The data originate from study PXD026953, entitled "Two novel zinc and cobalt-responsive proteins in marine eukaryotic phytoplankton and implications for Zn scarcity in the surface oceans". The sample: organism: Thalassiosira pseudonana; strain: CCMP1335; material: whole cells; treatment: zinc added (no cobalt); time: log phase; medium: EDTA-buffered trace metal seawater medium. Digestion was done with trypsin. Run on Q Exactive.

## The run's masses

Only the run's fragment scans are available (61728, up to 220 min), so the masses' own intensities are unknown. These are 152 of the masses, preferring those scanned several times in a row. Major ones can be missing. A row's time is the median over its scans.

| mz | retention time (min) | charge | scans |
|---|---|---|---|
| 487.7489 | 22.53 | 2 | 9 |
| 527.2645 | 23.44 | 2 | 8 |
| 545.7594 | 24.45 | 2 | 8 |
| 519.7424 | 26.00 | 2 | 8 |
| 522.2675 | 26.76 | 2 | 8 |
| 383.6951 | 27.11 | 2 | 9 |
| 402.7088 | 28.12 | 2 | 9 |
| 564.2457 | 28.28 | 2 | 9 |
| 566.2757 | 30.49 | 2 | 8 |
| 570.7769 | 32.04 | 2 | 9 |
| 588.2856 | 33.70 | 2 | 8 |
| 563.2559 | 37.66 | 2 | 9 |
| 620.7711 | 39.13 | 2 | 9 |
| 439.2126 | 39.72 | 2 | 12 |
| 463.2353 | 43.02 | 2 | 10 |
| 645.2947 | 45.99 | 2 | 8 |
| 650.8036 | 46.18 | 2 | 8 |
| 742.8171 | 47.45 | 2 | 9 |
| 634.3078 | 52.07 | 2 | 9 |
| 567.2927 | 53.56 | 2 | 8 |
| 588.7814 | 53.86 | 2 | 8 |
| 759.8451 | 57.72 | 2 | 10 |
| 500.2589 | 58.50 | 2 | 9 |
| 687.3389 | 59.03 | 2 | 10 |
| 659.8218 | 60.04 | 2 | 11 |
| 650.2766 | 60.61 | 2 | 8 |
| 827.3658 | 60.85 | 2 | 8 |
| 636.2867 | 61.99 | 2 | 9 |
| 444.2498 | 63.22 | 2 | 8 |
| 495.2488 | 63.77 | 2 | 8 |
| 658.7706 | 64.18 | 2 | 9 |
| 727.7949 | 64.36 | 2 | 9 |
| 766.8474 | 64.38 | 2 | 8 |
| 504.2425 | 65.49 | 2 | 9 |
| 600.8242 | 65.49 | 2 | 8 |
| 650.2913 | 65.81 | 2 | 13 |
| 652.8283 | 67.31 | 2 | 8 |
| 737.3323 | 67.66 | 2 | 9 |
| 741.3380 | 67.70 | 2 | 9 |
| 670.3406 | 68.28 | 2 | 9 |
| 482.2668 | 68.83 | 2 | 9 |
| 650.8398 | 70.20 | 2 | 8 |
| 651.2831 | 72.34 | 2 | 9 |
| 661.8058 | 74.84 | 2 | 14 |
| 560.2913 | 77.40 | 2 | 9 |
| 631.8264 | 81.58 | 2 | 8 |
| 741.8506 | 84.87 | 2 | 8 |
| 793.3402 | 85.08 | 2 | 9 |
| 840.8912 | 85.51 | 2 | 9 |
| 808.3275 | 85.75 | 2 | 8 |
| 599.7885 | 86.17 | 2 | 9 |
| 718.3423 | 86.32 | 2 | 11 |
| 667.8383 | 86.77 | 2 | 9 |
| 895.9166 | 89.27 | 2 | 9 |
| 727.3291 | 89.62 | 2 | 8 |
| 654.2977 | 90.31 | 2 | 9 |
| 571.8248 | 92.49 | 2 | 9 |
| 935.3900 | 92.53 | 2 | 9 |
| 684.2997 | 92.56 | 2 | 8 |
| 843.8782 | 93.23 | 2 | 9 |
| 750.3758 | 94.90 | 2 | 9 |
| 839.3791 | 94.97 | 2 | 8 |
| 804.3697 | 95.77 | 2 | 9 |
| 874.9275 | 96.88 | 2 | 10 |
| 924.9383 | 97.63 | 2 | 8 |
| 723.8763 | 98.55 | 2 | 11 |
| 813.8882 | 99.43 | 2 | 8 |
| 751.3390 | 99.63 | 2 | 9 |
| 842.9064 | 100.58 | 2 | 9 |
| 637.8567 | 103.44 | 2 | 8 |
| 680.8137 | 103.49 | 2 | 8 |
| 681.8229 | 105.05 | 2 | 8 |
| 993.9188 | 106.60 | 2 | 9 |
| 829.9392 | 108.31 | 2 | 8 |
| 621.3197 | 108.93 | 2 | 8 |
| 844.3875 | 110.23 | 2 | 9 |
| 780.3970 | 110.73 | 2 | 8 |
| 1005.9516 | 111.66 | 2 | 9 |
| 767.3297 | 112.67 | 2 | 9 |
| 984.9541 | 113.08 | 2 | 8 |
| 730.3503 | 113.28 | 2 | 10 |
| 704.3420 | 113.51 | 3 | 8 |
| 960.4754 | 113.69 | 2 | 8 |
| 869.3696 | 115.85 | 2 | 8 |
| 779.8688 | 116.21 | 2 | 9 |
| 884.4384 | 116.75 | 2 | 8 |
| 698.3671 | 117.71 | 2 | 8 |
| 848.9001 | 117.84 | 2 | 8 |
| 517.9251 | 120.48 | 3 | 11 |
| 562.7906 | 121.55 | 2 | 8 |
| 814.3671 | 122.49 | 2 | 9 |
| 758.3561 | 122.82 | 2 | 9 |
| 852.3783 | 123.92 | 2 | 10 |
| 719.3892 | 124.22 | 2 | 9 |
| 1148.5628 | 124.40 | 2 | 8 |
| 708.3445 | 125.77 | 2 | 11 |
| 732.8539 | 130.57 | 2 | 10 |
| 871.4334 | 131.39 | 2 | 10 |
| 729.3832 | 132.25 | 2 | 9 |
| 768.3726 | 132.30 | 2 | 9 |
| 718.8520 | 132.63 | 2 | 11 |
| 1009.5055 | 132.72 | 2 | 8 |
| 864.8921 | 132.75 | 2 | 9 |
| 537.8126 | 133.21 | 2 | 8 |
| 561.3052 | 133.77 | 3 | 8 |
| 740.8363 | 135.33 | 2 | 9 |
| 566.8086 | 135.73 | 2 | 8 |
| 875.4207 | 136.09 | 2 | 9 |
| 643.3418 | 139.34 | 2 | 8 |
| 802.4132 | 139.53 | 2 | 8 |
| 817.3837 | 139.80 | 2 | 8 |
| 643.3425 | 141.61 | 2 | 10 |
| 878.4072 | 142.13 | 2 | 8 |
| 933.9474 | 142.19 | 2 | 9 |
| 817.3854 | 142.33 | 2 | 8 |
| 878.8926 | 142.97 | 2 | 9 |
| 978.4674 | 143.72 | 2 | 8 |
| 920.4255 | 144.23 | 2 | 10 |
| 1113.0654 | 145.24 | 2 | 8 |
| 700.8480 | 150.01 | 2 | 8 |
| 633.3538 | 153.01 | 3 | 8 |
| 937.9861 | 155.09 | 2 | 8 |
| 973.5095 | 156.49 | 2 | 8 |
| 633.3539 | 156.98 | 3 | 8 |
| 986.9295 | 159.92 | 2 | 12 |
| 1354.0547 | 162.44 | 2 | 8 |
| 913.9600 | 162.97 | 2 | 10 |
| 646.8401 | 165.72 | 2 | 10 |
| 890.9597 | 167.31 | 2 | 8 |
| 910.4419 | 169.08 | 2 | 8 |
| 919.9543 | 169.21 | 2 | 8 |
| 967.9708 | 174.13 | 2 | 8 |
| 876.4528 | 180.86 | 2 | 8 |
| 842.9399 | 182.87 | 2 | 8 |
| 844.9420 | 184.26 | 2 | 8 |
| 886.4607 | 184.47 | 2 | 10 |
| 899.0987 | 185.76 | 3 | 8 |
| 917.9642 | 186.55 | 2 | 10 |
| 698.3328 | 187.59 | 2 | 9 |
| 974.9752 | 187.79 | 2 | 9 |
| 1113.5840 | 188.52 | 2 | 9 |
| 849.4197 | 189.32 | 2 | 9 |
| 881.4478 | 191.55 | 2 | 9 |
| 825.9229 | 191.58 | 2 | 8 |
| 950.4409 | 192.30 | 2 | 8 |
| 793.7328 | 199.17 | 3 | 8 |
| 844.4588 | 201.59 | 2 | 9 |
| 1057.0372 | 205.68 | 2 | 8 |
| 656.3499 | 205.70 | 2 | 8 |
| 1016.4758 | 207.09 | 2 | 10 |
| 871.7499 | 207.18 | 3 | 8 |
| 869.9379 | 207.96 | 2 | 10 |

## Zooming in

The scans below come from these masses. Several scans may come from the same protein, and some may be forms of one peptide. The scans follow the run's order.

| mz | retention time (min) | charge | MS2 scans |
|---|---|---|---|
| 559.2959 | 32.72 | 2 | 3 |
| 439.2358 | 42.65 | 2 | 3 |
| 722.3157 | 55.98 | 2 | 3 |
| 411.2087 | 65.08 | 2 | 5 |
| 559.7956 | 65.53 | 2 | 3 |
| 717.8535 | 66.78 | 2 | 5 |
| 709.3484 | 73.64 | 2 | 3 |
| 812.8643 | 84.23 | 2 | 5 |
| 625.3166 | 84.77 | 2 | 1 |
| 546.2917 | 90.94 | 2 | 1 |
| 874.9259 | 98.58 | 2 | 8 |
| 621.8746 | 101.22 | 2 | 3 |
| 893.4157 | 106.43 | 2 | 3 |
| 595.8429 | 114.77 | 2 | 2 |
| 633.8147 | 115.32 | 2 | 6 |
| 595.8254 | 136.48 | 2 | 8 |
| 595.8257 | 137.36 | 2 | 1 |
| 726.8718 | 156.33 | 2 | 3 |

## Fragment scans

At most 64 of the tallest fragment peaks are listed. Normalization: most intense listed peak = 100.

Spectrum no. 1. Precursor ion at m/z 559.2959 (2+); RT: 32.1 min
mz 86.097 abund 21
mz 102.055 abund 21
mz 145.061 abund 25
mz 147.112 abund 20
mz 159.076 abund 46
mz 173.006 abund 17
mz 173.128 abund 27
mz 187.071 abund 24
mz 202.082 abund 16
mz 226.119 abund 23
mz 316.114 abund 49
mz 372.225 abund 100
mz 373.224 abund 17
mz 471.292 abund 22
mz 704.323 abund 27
Top hit: SGGGSTTVVPQK
Certainty: good
Ion assignments:
372.225,y3
145.061,b2
226.119,int(PQ)
471.292,y4
147.112,y1
202.082,b3

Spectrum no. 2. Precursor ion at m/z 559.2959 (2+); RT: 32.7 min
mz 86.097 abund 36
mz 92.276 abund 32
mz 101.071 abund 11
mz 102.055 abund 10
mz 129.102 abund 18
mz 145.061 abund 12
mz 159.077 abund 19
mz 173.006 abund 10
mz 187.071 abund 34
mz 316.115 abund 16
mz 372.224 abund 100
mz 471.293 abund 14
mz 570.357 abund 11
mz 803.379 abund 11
The same precursor as scan 1. Shared peaks include that scan's b2, y3 and y4.
Top hit: SGGGSTTVVPQK
Certainty: good
Ion assignments:
372.224,y3
129.102,y1-H2O
471.293,y4
145.061,b2
570.357,y5
101.071,immonium Q

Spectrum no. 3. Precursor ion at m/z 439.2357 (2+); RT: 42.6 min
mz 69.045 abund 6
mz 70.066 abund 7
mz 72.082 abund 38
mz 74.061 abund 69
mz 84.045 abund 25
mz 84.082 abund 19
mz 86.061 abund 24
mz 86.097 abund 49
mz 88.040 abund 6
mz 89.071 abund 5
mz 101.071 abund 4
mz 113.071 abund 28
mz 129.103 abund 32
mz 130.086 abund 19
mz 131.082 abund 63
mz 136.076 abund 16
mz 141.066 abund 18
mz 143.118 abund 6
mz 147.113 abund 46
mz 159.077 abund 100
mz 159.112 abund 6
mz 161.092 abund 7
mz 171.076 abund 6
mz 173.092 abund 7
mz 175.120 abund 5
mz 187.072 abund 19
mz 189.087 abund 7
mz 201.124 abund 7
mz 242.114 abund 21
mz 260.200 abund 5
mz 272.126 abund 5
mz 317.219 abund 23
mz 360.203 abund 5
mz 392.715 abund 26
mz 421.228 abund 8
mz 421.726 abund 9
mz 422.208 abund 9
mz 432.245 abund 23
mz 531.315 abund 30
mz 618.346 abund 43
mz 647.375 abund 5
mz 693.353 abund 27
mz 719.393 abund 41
Top hit: GTTSVDGLK
Certainty: firm
Ion assignments:
159.077,b2
74.061,immonium T
131.082,a2
86.097,immonium L/I
147.113,y1
618.346,y6
719.393,y7
72.082,immonium V
129.103,y1-H2O
531.315,y5
317.219,y3
432.245,y4
242.114,b3-H2O
84.082,immonium K-NH3
130.086,y1-NH3
141.066,b2-H2O
161.092,int(TS-CO)
189.087,int(TS)
171.076,int(TS-H2O)
88.040,immonium D
360.203,y7²⁺
260.200,y2
272.126,int(VDG)

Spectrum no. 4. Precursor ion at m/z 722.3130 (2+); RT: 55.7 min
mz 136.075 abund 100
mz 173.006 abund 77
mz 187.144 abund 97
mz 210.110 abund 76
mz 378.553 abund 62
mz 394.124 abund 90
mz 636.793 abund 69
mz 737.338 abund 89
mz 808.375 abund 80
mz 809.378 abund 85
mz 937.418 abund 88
Top hit: YDDLEAGTSTSER
Certainty: good
Ion assignments:
136.075,immonium Y
394.124,b3
737.338,y7
937.418,y9
808.375,y8

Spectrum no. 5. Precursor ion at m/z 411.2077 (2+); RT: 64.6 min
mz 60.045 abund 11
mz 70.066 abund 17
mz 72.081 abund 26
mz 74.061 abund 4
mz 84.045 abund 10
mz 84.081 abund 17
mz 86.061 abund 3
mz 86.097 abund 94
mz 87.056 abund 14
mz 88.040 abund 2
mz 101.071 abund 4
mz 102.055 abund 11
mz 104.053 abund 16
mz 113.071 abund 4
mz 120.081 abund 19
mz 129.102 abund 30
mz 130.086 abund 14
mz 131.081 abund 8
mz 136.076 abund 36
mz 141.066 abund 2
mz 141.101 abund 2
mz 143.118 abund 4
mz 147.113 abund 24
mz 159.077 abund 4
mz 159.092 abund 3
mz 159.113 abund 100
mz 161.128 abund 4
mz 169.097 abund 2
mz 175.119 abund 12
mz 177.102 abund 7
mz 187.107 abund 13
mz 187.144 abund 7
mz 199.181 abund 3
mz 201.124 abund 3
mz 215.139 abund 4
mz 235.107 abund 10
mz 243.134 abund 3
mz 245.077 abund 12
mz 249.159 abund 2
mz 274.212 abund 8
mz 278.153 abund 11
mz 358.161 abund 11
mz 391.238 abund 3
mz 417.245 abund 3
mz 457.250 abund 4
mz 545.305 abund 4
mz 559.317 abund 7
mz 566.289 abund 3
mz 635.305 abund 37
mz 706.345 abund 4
Top hit: SVDELMK
Certainty: good
Ion assignments:
159.113,a2
86.097,immonium L/I
635.305,y5
129.102,y1-H2O
72.081,immonium V
147.113,y1
84.081,immonium K-NH3
104.053,immonium M
130.086,y1-NH3
187.107,b2
245.077,int(DE)
60.045,a1
102.055,immonium E
358.161,int(DEL)
278.153,y2
84.045,immonium E-H2O
215.139,int(EL-CO)
391.238,y3
243.134,int(EL)
88.040,immonium D
169.097,b2-H2O

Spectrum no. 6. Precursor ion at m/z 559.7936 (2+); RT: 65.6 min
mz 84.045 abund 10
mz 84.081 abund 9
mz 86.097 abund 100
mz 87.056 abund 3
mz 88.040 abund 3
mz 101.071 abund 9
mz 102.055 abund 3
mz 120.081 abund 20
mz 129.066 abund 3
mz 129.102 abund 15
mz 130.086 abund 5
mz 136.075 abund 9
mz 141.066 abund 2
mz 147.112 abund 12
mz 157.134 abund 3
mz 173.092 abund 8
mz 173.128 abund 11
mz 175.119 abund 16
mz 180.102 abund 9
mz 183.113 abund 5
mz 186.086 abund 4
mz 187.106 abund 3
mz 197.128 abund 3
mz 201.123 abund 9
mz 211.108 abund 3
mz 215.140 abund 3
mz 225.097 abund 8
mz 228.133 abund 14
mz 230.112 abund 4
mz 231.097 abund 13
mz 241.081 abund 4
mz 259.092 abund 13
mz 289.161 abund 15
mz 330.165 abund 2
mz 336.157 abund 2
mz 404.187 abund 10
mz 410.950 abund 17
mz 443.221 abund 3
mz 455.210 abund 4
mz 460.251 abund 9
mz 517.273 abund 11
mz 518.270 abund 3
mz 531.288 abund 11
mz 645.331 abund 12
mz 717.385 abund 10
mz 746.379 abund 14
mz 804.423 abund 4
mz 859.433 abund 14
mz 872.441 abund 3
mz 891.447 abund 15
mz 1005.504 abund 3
Top hit: INSSSVAGLDR
Certainty: firm
Ion assignments:
86.097,immonium L/I
175.119,y1
891.447,y9
228.133,b2
531.288,y5
717.385,y7
460.251,y4
804.423,y8
1005.504,y10
88.040,immonium D
211.108,b2-NH3
87.056,immonium N
443.221,y4-NH3

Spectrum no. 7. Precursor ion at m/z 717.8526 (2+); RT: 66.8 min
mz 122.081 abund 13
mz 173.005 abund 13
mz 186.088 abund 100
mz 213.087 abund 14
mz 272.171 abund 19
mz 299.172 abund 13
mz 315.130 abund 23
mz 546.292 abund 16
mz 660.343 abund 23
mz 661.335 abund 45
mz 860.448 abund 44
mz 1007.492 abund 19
Top hit: GQEIM[Oxidation]SINGTNVR
Certainty: firm
Ion assignments:
186.088,b2
860.448,y8
315.130,b3
660.343,y6
1007.492,y9
546.292,y5

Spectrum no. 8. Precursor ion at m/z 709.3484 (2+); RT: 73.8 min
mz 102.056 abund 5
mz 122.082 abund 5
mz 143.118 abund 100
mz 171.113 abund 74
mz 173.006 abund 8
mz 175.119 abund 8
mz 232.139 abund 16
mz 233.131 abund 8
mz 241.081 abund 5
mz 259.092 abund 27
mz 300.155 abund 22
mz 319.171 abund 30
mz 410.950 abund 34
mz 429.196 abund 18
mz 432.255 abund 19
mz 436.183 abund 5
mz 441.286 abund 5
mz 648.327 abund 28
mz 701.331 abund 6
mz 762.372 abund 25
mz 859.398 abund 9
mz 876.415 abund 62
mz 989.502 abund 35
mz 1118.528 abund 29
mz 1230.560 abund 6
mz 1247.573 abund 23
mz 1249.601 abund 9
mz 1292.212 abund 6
Top hit: AVEELNNSELSGR
Certainty: firm
Ion assignments:
143.118,a2
171.113,b2
876.415,y8
989.502,y9
319.171,y3
1118.528,y10
648.327,y6
259.092,int(EE)
762.372,y7
1247.573,y11
300.155,b3
432.255,y4
429.196,b4
232.139,y2
859.398,y8-NH3
175.119,y1
1230.560,y11-NH3
102.056,immonium E
241.081,int(EE-H2O)

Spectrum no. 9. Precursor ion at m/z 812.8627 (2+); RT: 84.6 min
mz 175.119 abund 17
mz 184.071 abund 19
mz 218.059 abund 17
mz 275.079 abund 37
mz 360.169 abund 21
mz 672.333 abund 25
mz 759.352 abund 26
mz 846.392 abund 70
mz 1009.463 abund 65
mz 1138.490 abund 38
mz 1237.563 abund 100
Top hit: GC[Carbamidomethyl]GIVEYSSPEEAAR
Certainty: good
Ion assignments:
1237.563,y11
846.392,y8
1009.463,y9
1138.490,y10
275.079,b3
759.352,y7
672.333,y6
218.059,b2
175.119,y1

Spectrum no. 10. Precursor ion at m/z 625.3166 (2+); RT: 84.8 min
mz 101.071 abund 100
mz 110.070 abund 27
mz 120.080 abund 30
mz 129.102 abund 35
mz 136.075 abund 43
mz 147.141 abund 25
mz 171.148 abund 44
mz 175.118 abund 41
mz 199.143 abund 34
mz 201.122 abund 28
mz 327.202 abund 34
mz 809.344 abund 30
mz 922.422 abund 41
Top hit: VVQLATEMSDR at M+1
Certainty: good
Ion assignments:
101.071,immonium Q
171.148,a2
175.118,y1
922.422,y8
327.202,b3
199.143,b2
809.344,y7

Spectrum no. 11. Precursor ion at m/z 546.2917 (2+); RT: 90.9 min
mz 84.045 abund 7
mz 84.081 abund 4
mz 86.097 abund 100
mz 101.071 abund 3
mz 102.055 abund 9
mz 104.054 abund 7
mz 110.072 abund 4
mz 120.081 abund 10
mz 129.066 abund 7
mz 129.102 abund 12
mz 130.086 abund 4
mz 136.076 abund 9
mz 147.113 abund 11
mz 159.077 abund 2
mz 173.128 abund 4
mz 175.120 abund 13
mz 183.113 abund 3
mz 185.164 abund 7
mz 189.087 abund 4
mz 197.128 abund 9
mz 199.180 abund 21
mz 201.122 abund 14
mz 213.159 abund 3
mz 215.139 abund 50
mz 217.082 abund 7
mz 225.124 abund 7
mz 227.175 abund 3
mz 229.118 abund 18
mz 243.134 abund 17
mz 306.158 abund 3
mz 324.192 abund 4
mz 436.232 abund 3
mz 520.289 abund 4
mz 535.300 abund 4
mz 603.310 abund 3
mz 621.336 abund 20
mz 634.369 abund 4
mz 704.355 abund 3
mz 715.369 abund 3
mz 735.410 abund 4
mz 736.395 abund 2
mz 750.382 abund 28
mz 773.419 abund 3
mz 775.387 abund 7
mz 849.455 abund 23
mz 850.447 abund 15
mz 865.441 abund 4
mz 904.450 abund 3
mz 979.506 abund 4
Top hit: EIVETTIMR
Certainty: firm
Ion assignments:
86.097,immonium L/I
215.139,a2
750.382,y6
849.455,y7
621.336,y5
229.118,int(VE)
243.134,b2
201.122,int(VE-CO)
175.120,y1
102.055,a1
185.164,int(IV-CO)
225.124,b2-H2O
84.045,immonium E-H2O
104.054,immonium M
520.289,y4
324.192,b3-H2O
306.158,y2
213.159,int(IV)

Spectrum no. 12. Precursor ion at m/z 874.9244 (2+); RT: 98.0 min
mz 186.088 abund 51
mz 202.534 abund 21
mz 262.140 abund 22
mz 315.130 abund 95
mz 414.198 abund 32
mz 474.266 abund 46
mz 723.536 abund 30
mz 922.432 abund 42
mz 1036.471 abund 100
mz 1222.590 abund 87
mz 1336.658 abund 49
Top hit: GQEVLSVNGTSVQGMDK
Certainty: good
Ion assignments:
1036.471,y10
315.130,b3
1222.590,y12
186.088,b2
922.432,y9
414.198,b4
262.140,y2

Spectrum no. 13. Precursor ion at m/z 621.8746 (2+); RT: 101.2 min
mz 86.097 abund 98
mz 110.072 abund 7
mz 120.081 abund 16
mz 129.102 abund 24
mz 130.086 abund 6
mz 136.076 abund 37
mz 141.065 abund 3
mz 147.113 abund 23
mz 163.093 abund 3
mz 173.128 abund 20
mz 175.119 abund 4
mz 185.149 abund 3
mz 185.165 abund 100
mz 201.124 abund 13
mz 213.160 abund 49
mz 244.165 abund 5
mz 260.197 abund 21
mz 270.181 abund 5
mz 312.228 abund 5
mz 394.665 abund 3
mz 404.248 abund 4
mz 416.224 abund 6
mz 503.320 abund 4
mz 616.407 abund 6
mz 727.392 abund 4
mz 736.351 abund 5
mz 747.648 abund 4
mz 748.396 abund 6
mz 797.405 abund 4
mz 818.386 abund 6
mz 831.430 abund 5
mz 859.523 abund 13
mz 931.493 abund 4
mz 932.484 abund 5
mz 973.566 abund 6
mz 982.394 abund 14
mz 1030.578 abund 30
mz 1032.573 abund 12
Top hit: VLGNGSVIVASVK
Certainty: firm
Ion assignments:
185.165,a2
86.097,immonium L/I
213.160,b2
1030.578,y11
129.102,y1-H2O
147.113,y1
859.523,y9
130.086,y1-NH3
616.407,y6
973.566,y10
312.228,int(VIV)
270.181,b3
503.320,y5
404.248,y4

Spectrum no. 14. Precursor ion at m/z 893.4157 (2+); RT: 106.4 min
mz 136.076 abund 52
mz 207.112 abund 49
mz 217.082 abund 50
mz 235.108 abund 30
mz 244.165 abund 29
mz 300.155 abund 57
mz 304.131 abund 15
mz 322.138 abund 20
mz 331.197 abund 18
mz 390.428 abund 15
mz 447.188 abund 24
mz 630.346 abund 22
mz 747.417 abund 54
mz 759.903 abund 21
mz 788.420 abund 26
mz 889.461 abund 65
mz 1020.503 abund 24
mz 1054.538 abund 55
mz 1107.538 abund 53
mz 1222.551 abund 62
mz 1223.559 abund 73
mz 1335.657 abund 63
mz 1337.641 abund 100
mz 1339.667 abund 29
Top hit: YASELDSMTGTGIESPK
Certainty: firm
Ion assignments:
1223.559,y12 M+1
889.461,y9
1335.657,y13
1222.551,y12
300.155,int(GIE)
1107.538,y11
136.076,immonium Y
217.082,int(SE)
207.112,a2
235.108,b2
244.165,y2
788.420,y8
447.188,int(LDSM)
1020.503,y10
630.346,y6
322.138,b3
331.197,y3
304.131,b3-H2O

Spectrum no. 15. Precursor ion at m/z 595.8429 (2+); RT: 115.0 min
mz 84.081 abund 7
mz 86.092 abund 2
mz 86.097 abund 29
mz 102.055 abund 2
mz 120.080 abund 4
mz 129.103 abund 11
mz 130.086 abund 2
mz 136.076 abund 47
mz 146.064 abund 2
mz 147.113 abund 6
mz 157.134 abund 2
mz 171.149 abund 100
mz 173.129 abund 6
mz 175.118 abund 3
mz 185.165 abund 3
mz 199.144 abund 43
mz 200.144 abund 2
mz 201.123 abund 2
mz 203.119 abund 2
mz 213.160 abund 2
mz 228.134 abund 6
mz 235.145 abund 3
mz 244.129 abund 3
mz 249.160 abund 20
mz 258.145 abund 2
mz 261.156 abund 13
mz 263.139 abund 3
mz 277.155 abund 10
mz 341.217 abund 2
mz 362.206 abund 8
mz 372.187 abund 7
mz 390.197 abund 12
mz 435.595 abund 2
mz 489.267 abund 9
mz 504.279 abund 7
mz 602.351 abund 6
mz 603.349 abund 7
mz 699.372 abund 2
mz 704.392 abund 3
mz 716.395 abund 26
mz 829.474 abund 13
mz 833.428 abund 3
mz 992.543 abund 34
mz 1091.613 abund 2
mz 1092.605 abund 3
Top hit: VVYINLVENK
Certainty: firm
Ion assignments:
171.149,a2
136.076,immonium Y
199.144,b2
992.543,y8
86.097,immonium L/I
716.395,y6
249.160,int(YI-CO)
829.474,y7
261.156,y2
390.197,y3
129.103,y1-H2O
277.155,int(YI)
489.267,y4
362.206,b3
504.279,int(YINL)
372.187,y3-H2O
84.081,immonium K-NH3
228.134,int(IN)
602.351,y5
147.113,y1
185.165,int(LV-CO)
244.129,y2-NH3
263.139,int(VY)
235.145,int(VY-CO)
102.055,immonium E
699.372,y6-NH3
213.160,int(LV)
1091.613,y9
130.086,y1-NH3
341.217,int(INL)

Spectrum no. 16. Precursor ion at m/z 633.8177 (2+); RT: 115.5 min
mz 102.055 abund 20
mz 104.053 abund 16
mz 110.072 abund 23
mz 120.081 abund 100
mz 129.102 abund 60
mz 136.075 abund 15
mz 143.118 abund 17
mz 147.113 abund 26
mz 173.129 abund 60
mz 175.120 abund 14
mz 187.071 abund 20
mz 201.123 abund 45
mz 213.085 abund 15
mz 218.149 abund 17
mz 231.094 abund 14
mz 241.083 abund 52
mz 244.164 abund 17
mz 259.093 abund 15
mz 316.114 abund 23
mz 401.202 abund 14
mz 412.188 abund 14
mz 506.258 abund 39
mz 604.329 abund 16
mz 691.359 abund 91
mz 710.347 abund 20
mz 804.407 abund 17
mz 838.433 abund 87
Top hit: EEGLFSGTDLAK
Certainty: good
Ion assignments:
120.081,immonium F
691.359,y7
838.433,y8
129.102,y1-H2O
241.083,b2-H2O
201.123,y2-NH3
147.113,y1
316.114,b3
102.055,a1
187.071,int(EG)
218.149,y2
604.329,y6
259.093,b2
231.094,a2
401.202,int(TDLA)

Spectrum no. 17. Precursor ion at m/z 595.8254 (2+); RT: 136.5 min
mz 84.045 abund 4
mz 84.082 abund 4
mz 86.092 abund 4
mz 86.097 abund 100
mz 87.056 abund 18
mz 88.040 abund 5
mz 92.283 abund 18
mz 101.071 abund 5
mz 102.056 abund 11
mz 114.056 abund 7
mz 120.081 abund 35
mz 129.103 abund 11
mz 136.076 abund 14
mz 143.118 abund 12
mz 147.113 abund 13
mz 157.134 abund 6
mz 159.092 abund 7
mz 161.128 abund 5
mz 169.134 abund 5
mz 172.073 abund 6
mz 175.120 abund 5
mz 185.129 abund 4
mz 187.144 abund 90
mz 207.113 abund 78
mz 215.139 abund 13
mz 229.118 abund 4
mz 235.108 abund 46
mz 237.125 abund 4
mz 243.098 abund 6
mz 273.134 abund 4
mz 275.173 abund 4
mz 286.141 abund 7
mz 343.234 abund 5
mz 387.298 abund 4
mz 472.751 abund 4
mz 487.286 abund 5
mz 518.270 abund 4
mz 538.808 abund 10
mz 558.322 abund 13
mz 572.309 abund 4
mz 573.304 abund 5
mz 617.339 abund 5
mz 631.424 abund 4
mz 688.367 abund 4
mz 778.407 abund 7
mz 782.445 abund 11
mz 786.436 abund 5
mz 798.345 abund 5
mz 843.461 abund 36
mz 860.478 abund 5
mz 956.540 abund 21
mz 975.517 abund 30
Top hit: SFLGDIASGPVK
Certainty: firm
Ion assignments:
86.097,immonium L/I
207.113,a2
235.108,b2
843.461,y9
120.081,immonium F
956.540,y10
147.113,y1
558.322,y6
129.103,y1-H2O
286.141,int(LGD)
157.134,int(IA-CO)
487.286,y5
88.040,immonium D
786.436,y8
343.234,y3
185.129,int(IA)
84.082,immonium K-NH3
229.118,int(DI)

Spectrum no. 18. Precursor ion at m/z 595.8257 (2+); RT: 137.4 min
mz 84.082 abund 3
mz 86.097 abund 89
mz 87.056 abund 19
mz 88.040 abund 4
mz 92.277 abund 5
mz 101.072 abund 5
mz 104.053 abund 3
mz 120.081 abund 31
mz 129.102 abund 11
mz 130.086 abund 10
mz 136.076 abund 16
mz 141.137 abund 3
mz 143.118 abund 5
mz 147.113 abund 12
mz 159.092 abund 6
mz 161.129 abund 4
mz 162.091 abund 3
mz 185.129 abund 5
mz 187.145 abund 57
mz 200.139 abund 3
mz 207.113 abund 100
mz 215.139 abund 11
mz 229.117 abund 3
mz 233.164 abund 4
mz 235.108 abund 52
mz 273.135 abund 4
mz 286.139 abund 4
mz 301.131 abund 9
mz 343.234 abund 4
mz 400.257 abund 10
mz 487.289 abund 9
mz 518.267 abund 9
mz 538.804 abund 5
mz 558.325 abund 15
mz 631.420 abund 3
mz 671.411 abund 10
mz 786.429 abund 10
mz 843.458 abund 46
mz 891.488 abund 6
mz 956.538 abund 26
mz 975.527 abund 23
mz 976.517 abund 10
Same precursor as scan 17. The peaks in common include that scan's b2, y1, y3, y5, y6, y8, y9 and y10.
Top hit: SFLGDIASGPVK
Certainty: firm
Ion assignments:
207.113,a2
86.097,immonium L/I
235.108,b2
843.458,y9
120.081,immonium F
956.538,y10
558.325,y6
147.113,y1
129.102,y1-H2O
130.086,y1-NH3
400.257,y4
786.429,y8
671.411,y7
487.289,y5
185.129,int(IA)
286.139,int(LGD)
343.234,y3
88.040,immonium D
229.117,int(DI)
84.082,immonium K-NH3

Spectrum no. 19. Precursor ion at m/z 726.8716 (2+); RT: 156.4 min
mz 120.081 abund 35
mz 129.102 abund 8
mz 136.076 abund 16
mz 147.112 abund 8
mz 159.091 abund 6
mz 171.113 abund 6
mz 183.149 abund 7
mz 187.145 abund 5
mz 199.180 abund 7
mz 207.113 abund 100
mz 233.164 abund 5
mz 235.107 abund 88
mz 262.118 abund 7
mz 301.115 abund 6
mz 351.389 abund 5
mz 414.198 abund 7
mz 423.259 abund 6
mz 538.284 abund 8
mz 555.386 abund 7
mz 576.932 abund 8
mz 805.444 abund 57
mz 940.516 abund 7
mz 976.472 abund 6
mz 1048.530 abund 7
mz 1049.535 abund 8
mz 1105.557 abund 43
Top hit: SFLGGADPAVDYLK
Certainty: firm
Ion assignments:
207.113,a2
235.107,b2
805.444,y7
1105.557,y11
120.081,immonium F
136.076,immonium Y
538.284,y4
129.102,y1-H2O
1049.535,y10 M+1
147.112,y1
1048.530,y10
301.115,int(GGAD)
423.259,y3
171.113,int(LG)

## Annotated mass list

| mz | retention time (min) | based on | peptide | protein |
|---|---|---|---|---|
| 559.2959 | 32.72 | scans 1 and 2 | SGGGSTTVVPQK | Mitofilin (B8LD99) |
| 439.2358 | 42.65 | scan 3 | GTTSVDGLK | Uncharacterized protein (B8CG97) |
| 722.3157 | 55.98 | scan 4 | YDDLEAGTSTSER | PDZ domain-containing protein (B8BWS4) |
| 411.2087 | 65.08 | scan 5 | SVDELMK | PDZ domain-containing protein (B8BWS4) |
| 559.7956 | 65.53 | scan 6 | INSSSVAGLDR | PDZ domain-containing protein (B8BWS4) |
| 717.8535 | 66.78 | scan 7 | GQEIM[Oxidation]SINGTNVR | PDZ domain-containing protein (B8BWS4) |
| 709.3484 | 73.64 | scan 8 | AVEELNNSELSGR | RRM domain-containing protein (B8CBN8) |
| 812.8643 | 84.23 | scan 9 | GC[Carbamidomethyl]GIVEYSSPEEAAR | RRM domain-containing protein (B8CBN8) |
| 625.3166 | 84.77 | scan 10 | VVQLATEMSDR at M+1 | Mitofilin (B8LD99) |
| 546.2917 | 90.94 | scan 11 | EIVETTIMR | PDZ domain-containing protein (B8BWS4) |
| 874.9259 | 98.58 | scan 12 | GQEVLSVNGTSVQGMDK | PDZ domain-containing protein (B8BWS4) |
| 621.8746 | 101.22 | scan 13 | VLGNGSVIVASVK | PDZ domain-containing protein (B8BWS4) |
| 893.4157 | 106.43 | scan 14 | YASELDSMTGTGIESPK | Uncharacterized protein (B8C770) |
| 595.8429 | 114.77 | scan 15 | VVYINLVENK | Uncharacterized protein (B8CG97) |
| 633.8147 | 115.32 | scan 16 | EEGLFSGTDLAK | PDZ domain-containing protein (B8BWS4) |
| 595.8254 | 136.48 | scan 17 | SFLGDIASGPVK | PDZ domain-containing protein (B8BWS4) |
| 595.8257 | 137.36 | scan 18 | SFLGDIASGPVK | PDZ domain-containing protein (B8BWS4) |
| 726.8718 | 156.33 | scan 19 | SFLGGADPAVDYLK | Uncharacterized protein (B8C770) |

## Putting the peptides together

- Scans 1, 2 and 10: 2 peptides of Mitofilin (THAPSDRAFT_11175, B8LD99, Thalassiosira pseudonana). These scans cover residues 118-129 and 305-315 of its 648 residues.
- Scans 3 and 15: 2 peptides of Uncharacterized protein (THAPSDRAFT_25840, B8CG97, Thalassiosira pseudonana). These scans cover residues 96-104 and 178-187 of its 237 residues.
- Scans 4, 5, 6, 7, 11, 12, 13, 16, 17 and 18: 9 peptides of PDZ domain-containing protein (THAPSDRAFT_21595, B8BWS4, Thalassiosira pseudonana). These scans cover residues 464-476, 558-566, 584-596, 717-728, 776-804, 880-892, 977-987 and 1101-1107 of its 1129 residues.
- Scans 8 and 9: 2 peptides of RRM domain-containing protein (THAPSDRAFT_37126, B8CBN8, Thalassiosira pseudonana). These scans cover residues 41-68 of its 189 residues.
- Scans 14 and 19: 2 peptides of Uncharacterized protein (THAPSDRAFT_23808, B8C770, Thalassiosira pseudonana). These scans cover residues 30-46 and 134-147 of its 194 residues.